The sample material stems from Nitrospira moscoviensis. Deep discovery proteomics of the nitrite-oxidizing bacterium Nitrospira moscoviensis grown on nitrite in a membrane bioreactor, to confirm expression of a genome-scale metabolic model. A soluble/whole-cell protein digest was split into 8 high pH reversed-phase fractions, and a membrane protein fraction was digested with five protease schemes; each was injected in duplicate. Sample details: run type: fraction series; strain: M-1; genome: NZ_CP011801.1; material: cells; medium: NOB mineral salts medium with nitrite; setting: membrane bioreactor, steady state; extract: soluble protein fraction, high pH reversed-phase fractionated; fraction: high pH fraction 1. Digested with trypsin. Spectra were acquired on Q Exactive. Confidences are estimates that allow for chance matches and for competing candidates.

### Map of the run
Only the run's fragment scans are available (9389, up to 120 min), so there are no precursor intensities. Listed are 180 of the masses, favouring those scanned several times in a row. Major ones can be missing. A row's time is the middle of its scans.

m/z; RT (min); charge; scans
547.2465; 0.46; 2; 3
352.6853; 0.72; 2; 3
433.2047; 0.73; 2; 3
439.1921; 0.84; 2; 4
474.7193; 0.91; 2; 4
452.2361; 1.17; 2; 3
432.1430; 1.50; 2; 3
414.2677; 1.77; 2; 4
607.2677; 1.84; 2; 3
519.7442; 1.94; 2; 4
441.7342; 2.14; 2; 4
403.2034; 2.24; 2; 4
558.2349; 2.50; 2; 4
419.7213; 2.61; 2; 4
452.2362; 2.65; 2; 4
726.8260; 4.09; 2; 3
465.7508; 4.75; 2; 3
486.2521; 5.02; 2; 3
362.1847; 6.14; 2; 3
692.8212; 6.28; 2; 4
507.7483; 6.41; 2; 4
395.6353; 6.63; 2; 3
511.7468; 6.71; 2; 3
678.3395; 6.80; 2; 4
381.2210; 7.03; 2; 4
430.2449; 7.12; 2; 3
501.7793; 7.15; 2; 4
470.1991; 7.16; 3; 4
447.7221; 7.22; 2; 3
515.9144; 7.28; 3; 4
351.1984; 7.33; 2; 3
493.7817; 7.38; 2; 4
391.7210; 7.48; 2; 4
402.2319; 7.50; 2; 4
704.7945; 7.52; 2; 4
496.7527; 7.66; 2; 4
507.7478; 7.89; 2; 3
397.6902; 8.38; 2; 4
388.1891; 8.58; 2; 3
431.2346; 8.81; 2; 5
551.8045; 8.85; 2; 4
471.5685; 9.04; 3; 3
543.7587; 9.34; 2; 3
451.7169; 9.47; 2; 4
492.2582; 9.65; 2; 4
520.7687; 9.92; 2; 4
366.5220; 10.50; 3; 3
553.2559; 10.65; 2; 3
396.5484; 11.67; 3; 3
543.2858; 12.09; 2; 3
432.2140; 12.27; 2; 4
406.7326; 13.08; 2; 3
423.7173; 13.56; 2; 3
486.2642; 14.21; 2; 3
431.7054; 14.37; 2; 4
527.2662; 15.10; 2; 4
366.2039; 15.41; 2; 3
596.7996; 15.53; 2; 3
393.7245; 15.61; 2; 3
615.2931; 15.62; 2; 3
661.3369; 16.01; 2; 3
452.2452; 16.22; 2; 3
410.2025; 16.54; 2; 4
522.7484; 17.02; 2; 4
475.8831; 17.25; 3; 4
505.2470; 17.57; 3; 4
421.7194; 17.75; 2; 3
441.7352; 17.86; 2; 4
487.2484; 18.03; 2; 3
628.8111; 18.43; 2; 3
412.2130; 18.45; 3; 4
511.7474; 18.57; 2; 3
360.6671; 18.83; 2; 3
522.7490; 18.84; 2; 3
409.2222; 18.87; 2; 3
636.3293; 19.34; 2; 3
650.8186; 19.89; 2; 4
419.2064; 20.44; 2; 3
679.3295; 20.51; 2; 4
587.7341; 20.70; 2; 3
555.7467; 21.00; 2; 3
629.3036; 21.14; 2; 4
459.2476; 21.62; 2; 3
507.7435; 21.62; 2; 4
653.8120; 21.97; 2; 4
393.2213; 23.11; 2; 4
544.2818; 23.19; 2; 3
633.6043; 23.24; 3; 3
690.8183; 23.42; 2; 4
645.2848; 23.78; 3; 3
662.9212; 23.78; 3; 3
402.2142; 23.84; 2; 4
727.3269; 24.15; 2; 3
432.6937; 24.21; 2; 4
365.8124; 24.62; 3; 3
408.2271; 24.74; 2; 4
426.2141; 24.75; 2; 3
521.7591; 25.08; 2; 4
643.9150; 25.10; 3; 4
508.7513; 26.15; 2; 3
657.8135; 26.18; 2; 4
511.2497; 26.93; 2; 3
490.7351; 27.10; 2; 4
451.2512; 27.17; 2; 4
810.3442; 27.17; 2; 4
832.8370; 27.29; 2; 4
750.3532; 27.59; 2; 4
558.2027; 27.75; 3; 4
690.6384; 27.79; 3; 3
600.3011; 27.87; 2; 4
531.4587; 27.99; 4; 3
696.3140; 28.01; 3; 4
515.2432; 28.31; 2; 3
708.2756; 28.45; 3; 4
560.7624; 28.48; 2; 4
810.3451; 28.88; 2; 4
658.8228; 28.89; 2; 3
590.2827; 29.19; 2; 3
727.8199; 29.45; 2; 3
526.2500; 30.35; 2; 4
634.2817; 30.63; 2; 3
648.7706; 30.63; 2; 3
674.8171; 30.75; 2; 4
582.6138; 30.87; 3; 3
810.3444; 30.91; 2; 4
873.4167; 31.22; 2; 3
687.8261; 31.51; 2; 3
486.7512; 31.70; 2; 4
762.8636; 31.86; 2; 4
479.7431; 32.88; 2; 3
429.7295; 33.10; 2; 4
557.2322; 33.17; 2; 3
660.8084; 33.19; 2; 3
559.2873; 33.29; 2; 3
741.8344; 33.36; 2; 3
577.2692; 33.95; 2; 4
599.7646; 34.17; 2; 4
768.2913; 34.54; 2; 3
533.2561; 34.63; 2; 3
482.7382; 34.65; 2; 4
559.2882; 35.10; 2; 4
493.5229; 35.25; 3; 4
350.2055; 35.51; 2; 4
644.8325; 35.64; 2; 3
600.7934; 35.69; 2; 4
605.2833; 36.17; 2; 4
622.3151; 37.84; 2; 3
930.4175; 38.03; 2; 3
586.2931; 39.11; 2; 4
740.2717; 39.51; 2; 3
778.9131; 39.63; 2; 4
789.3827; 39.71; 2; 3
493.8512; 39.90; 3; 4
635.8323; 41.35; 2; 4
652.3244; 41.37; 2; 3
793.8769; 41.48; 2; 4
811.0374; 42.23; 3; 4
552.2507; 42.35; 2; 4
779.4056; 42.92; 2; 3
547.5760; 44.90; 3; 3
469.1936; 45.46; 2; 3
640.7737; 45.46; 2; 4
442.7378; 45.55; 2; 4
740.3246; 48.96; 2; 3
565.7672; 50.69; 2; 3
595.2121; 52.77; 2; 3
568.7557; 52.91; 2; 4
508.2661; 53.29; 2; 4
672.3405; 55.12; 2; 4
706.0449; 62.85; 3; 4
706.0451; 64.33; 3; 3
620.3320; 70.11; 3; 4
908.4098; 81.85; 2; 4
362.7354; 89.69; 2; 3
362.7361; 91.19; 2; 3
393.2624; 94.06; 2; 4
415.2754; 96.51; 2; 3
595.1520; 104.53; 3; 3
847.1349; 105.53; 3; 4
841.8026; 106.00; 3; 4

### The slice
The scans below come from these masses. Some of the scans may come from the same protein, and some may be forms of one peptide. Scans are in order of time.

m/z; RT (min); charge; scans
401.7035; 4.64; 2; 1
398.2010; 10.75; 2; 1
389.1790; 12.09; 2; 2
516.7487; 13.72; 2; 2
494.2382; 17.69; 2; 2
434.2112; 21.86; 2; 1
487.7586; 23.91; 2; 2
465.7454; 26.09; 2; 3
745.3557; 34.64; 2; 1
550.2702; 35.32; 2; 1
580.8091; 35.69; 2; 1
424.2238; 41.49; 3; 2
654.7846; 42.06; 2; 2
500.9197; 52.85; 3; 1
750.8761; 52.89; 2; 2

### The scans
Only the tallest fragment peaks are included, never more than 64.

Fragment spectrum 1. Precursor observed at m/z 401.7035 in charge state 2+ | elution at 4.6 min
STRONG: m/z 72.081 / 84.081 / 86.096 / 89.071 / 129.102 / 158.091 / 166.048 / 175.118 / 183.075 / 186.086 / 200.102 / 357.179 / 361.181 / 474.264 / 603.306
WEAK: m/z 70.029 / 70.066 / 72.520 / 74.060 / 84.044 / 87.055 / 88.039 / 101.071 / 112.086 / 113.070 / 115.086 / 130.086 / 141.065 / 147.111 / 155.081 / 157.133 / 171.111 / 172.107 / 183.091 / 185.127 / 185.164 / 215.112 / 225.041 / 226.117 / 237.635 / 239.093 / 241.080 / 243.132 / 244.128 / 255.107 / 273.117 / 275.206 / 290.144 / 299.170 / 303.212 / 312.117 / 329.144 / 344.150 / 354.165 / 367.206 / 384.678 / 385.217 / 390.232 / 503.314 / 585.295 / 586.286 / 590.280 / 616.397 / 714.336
Likeliest peptide: AQELADR, 95%
Source protein: PorV/PorQ family protein (NITMOv2_2288, A0A0K2GCV8)
Fragment matches:
84.044	E-H2O immonium
86.096	L/I immonium
88.039	D immonium
101.071	Q immonium
112.086	R-NH3 immonium
157.133	internal-LA-CO
158.091	y1-NH3
172.107	a2
175.118	y1
183.075	b2-NH3
185.127	internal-LA
200.102	b2
237.635	y4++
243.132	internal-EL
273.117	y2-NH3
290.144	y2
312.117	b3-NH3
329.144	b3
344.150	y3-NH3
357.179	y6-H2O++
361.181	y3
474.264	y4
585.295	y5-H2O
603.306	y5
714.336	y6-NH3
Further peaks fit a co-eluting peptide: NAILDKK (2+), giving y1 147.111, b2 186.086, y2 275.206, b3 299.170, y3 390.232, y4 503.314, y5 616.397

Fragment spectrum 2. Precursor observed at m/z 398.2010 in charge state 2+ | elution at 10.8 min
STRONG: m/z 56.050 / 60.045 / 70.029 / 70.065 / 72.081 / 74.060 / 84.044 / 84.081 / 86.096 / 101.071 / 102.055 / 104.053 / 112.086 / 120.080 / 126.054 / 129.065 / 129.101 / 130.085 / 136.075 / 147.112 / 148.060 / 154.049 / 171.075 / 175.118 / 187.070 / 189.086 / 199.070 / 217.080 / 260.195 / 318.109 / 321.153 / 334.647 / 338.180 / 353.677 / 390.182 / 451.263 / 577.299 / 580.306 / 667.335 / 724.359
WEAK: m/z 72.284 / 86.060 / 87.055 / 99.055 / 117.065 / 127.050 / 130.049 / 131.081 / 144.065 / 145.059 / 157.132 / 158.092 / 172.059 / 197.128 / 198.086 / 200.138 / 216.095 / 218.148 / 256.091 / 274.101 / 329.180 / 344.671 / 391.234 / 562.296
Likeliest peptide: AGSEIYR, 99%
Source protein: Phosphomethylpyrimidine synthase (thiC, A0A0K2G9W3)
Fragment matches:
60.045	S immonium
84.044	E-H2O immonium
86.096	L/I immonium
101.071	a2
102.055	E immonium
112.086	R-NH3 immonium
129.065	b2
136.075	Y immonium
158.092	y1-NH3
175.118	y1
198.086	b3-H2O
216.095	b3
256.091	internal-GSE-H2O
274.101	internal-GSE
321.153	y2-NH3
338.180	y2
353.677	y6-H2O++
451.263	y3
562.296	y4-H2O
580.306	y4
667.335	y5
724.359	y6

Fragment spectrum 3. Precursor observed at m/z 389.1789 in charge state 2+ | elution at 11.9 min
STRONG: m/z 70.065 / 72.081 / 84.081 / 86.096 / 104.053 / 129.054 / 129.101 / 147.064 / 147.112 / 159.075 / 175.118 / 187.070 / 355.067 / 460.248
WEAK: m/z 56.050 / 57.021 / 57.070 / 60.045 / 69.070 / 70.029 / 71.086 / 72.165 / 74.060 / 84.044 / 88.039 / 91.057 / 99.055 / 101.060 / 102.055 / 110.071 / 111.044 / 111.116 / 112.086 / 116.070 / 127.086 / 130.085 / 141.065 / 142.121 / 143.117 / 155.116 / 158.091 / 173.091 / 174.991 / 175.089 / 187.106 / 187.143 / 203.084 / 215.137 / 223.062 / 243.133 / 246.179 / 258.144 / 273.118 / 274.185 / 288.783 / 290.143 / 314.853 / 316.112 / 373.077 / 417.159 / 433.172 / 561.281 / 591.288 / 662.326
Likeliest peptide: DAMAVDR, 98%
Source protein: Exo-alpha-sialidase (NITMOv2_0447, A0A0K2G7E8)
Fragment matches:
72.081	V immonium
88.039	a1
104.053	M immonium
112.086	R-NH3 immonium
158.091	y1-NH3
159.075	a2
175.118	y1
187.070	b2
273.118	y2-NH3
290.143	y2
460.248	y4
591.288	y5
662.326	y6

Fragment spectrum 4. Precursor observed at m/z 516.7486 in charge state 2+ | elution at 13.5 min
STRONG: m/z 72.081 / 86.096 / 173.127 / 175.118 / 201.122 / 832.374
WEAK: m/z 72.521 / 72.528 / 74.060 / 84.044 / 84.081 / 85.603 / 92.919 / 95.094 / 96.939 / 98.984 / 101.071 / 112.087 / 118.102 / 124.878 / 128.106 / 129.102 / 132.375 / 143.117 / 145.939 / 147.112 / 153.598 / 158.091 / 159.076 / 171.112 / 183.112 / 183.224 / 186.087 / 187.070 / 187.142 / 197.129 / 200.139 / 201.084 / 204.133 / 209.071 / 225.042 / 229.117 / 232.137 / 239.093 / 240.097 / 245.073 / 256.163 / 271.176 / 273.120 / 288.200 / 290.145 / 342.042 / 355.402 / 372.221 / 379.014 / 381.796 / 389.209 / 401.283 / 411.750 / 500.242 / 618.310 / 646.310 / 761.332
Likeliest peptide: TVADEQVDR, 99%
Source protein: Trigger factor (tig, A0A0K2G6S9)
Fragment matches:
72.081	V immonium
74.060	a1
84.044	E-H2O immonium
101.071	Q immonium
112.087	R-NH3 immonium
143.117	internal-VA-CO
158.091	y1-NH3
159.076	internal-AD-CO
171.112	internal-VA
173.127	a2
175.118	y1
183.112	b2-H2O
187.070	internal-AD
201.122	b2
245.073	internal-DE
273.120	y2-NH3
290.145	y2
389.209	y3
500.242	y4-NH3
646.310	y5
761.332	y6
832.374	y7

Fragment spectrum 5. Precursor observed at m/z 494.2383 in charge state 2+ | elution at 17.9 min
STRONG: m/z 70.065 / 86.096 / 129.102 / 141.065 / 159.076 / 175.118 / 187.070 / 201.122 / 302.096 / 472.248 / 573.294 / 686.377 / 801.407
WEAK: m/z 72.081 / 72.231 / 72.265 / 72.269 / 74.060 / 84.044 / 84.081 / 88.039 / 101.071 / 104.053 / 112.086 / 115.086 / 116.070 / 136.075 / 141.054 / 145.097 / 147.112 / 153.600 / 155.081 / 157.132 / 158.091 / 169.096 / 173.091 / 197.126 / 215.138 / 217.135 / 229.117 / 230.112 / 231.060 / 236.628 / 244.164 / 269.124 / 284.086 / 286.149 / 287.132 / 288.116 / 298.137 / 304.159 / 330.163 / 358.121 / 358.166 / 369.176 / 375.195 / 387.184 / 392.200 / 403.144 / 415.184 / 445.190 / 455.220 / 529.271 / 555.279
Likeliest peptide: ADDLTPAER, 99%
Source protein: Putative Peptidase S49, signal peptide peptidase SppA (NITMOv2_0360, A0A0K2G741)
Fragment matches:
70.065	P immonium
74.060	T immonium
84.044	E-H2O immonium
86.096	L/I immonium
88.039	D immonium
112.086	R-NH3 immonium
158.091	y1-NH3
159.076	a2
169.096	internal-PA
175.118	y1
187.070	b2
197.126	internal-LT-H2O
201.122	internal-DL-CO
215.138	internal-LT
229.117	internal-DL
231.060	internal-DD
236.628	y4++
284.086	b3-H2O
286.149	y2-H2O
287.132	y2-NH3
298.137	internal-PAE
302.096	b3
304.159	y2
330.163	internal-DLT
358.166	y3-NH3
375.195	y3
387.184	a4
392.200	y7-H2O++
415.184	b4
445.190	internal-DDLT
455.220	y4-NH3
472.248	y4
555.279	y5-H2O
573.294	y5
686.377	y6
801.407	y7

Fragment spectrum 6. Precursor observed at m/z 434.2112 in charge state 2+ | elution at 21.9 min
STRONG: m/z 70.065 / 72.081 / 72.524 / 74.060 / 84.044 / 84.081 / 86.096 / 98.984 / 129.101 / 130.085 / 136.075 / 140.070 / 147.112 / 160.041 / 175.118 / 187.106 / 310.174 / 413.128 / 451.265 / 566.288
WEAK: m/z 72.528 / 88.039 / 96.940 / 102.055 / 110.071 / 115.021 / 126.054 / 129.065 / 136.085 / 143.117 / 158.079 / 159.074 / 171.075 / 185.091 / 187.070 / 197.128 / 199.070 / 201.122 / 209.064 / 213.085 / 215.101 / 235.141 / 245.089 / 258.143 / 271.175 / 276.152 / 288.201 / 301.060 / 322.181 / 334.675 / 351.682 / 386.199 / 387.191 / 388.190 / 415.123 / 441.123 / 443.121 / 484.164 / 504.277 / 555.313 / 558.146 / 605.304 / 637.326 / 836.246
Likeliest peptide: ETADYLR, 90%
Source protein: Peptidase, M28 family (NITMOv2_0217, A0A0K2G6Q6)
Fragment matches:
74.060	T immonium
84.044	E-H2O immonium
86.096	L/I immonium
88.039	D immonium
102.055	a1
136.075	Y immonium
175.118	y1
213.085	b2-H2O
271.175	y2-NH3
288.201	y2
451.265	y3
566.288	y4
637.326	y5

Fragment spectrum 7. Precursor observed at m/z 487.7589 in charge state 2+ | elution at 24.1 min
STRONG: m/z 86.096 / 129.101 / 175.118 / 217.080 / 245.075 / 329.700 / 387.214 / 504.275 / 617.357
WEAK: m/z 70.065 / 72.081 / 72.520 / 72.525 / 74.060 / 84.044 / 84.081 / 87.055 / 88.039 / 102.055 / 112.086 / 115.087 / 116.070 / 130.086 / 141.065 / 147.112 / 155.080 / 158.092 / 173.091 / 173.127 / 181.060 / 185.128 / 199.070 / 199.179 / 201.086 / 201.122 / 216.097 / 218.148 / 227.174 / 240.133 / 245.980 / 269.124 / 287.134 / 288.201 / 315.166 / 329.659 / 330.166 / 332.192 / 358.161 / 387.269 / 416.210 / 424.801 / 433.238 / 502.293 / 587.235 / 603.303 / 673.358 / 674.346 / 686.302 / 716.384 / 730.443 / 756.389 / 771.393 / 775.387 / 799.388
Likeliest peptide: DELLATNAK, 99%
Source protein: Malate dehydrogenase (mdh, A0A0K2GHM5)
Fragment matches:
74.060	T immonium
84.044	E-H2O immonium
84.081	K-NH3 immonium
86.096	L/I immonium
87.055	N immonium
88.039	a1
102.055	E immonium
129.101	y1-H2O
130.086	y1-NH3
147.112	y1
155.080	internal-AT-H2O
173.091	internal-AT
185.128	internal-LA
199.179	internal-LL-CO
201.122	y2-NH3
216.097	internal-TN
217.080	a2
218.148	y2
227.174	internal-LL
245.075	b2
269.124	internal-ATN-H2O
287.134	internal-ATN
315.166	y3-NH3
330.166	a3
332.192	y3
358.161	b3
416.210	y4-NH3
433.238	y4
504.275	y5
617.357	y6
730.443	y7

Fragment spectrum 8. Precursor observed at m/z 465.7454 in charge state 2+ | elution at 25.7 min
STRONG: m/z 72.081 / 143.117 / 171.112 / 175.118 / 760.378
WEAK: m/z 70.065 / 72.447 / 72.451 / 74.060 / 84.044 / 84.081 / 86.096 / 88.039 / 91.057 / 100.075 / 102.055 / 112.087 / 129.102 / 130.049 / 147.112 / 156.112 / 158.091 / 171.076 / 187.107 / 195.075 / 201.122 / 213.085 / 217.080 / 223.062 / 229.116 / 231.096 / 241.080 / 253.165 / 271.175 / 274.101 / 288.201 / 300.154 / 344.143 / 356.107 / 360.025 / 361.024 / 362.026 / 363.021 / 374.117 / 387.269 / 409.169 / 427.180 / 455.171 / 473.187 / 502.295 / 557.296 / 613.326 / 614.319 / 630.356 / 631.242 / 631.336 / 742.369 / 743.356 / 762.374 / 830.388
Likeliest peptide: AVEEDVIR, 99%
Source protein: Trigger factor (tig, A0A0K2G6S9)
Fragment matches:
72.081	V immonium
84.044	E-H2O immonium
86.096	L/I immonium
88.039	D immonium
102.055	E immonium
112.087	R-NH3 immonium
143.117	a2
158.091	y1-NH3
171.112	b2
175.118	y1
201.122	internal-VE-CO
229.116	internal-VE
271.175	y2-NH3
288.201	y2
300.154	b3
344.143	internal-EDV
356.107	internal-EED-H2O
374.117	internal-EED
387.269	y3
473.187	internal-VEED
502.295	y4
613.326	y5-H2O
631.336	y5
742.369	y6-H2O
743.356	y6-NH3
760.378	y6

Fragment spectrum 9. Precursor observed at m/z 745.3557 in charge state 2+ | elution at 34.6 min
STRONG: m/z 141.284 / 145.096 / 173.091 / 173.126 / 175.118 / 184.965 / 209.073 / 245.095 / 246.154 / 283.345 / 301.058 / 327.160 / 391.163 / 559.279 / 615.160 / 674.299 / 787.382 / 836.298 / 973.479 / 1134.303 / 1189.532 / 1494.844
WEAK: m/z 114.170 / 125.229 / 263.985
Likeliest peptide: TAQTDSVLN[Deamidated]SPEAR, 99%
Source protein: N5-carboxyaminoimidazole ribonucleotide mutase (purE, A0A0K2GI72)
Fragment matches:
145.096	a2
173.091	b2
175.118	y1
246.154	y2
559.279	y5
674.299	y6
787.382	y7
973.479	y9

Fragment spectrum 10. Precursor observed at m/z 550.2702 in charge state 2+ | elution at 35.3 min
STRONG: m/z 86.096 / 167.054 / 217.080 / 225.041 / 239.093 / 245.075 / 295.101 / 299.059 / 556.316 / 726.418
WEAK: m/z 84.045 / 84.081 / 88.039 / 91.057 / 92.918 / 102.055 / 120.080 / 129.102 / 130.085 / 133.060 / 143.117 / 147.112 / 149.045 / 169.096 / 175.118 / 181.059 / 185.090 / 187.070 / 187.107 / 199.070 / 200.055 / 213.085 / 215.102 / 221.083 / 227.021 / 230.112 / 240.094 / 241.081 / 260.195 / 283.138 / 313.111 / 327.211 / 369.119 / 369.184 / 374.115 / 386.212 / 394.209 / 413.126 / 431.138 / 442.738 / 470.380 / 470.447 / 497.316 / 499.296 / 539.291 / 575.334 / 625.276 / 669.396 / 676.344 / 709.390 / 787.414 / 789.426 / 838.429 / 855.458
Likeliest peptide: DEEGLGIRPN, 99%
Source protein: Iron(III) dicitrate transport protein FecA (fecA, A0A0K2G9R9)
Fragment matches:
84.045	E-H2O immonium
86.096	L/I immonium
88.039	a1
102.055	E immonium
133.060	y1
213.085	y2-NH3
217.080	a2
230.112	y2
245.075	b2
327.211	internal-GIR
369.184	y3-NH3
374.115	b3
386.212	y3
413.126	b4-H2O
431.138	b4
499.296	y4
539.291	y5-NH3
556.316	y5
669.396	y6
709.390	y7-NH3
726.418	y7
838.429	y8-NH3
855.458	y8

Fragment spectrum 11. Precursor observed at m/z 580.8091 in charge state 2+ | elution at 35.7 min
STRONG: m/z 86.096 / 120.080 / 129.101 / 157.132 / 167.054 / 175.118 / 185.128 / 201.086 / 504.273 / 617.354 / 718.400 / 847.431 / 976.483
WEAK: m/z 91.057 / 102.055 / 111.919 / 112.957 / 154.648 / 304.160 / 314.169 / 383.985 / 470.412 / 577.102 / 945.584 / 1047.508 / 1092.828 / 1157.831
Likeliest peptide: LAEETITVER, 99%
Source protein: Aminopyrimidine aminohydrolase (NITMOv2_1091, A0A0K2GAA8)
Fragment matches:
86.096	L/I immonium
102.055	E immonium
157.132	a2
175.118	y1
185.128	b2
201.086	internal-AE
304.160	y2
314.169	b3
504.273	y4
617.354	y5
718.400	y6
847.431	y7
976.483	y8
1047.508	y9

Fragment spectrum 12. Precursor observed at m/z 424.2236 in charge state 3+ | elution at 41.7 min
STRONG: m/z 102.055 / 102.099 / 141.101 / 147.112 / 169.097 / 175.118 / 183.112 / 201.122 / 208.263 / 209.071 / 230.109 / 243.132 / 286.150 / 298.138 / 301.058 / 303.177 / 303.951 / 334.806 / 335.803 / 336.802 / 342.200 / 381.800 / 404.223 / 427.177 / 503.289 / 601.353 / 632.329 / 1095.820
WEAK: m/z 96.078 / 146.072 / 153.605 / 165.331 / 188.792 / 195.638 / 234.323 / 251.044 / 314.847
Likeliest peptide: IEVPAEEVTQR, 99%
Source protein: Trigger factor (tig, A0A0K2G6S9)
Fragment matches:
102.055	E immonium
175.118	y1
243.132	b2
286.150	y2-NH3
298.138	internal-PAE
303.177	y2
342.200	b3
404.223	y3
427.177	internal-PAEE
503.289	y4
632.329	y5

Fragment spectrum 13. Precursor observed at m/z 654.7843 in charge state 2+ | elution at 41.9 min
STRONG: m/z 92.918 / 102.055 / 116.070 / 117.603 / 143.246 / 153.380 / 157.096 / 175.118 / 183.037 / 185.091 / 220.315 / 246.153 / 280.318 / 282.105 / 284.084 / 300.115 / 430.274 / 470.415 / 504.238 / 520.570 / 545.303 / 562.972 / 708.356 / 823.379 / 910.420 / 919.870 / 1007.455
Likeliest peptide: EGDPSDYDALAR, 99%
Source protein: Glucose-6-phosphate 1-dehydrogenase (zwf2, A0A0K2GC32)
Fragment matches:
102.055	a1
157.096	internal-PS-CO
175.118	y1
185.091	internal-PS
246.153	y2
282.105	internal-DPS-H2O
284.084	b3-H2O
300.115	internal-DPS
430.274	y4
504.238	y9++
545.303	y5
708.356	y6
823.379	y7
910.420	y8

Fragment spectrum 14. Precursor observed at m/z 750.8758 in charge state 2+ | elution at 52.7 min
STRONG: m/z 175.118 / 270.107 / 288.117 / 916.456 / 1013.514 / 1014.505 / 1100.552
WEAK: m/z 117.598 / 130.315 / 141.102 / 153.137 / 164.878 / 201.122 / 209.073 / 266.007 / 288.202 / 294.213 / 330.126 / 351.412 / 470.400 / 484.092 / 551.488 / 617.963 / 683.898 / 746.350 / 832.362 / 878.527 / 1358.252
Likeliest peptide: ATDLSPAVEAEEIR, 90%
Source protein: Trigger factor (tig, A0A0K2G6S9)
Fragment matches:
175.118	y1
201.122	internal-LS
270.107	b3-H2O
288.117	b3
288.202	y2
330.126	internal-EAE
746.350	y6
916.456	y8
1013.514	y9
1100.552	y10

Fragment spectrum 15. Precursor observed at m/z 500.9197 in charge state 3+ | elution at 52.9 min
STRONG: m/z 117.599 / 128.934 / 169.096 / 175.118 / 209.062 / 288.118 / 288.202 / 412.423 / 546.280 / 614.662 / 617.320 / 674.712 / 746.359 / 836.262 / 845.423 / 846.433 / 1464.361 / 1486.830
Same neutral mass as scan 14, in a different charge state and at about the same time. Shared peaks include that scan's b3, y1, y2 and y6.
Likeliest peptide: ATDLSPAVEAEEIR, 99%
Source protein: Trigger factor (tig, A0A0K2G6S9)
Fragment matches:
169.096	internal-PA
175.118	y1
288.118	b3
288.202	y2
546.280	y4
617.320	y5
746.359	y6
845.423	y7

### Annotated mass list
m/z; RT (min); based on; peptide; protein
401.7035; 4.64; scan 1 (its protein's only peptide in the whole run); AQELADR; PorV/PorQ family protein (A0A0K2GCV8) (rests on one peptide)
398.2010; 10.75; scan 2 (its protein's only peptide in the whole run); AGSEIYR; thiC (rests on one peptide)
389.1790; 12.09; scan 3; DAMAVDR; Exo-alpha-sialidase (A0A0K2G7E8)
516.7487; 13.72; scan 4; TVADEQVDR; tig
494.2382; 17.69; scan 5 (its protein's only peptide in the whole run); ADDLTPAER; Putative Peptidase S49, signal peptide peptidase SppA (A0A0K2G741) (rests on one peptide)
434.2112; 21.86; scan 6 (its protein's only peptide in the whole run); ETADYLR; Peptidase, M28 family (A0A0K2G6Q6) (rests on one peptide)
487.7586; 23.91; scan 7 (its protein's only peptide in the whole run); DELLATNAK; mdh (rests on one peptide)
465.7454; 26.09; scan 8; AVEEDVIR; tig
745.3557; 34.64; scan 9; TAQTDSVLN[Deamidated]SPEAR; purE
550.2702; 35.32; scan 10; DEEGLGIRPN; fecA
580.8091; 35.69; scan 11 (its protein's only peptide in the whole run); LAEETITVER; Aminopyrimidine aminohydrolase (A0A0K2GAA8) (rests on one peptide)
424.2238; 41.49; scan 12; IEVPAEEVTQR; tig
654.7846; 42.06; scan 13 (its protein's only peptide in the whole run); EGDPSDYDALAR; zwf2 (rests on one peptide)
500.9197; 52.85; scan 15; ATDLSPAVEAEEIR; tig
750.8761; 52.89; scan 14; ATDLSPAVEAEEIR; tig

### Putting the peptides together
- Scans 4, 8, 12, 14 and 15: 4 peptides of Trigger factor (tig, A0A0K2G6S9). These scans cover residues 19-29, 63-70, 138-146 and 337-350 of its 440 residues.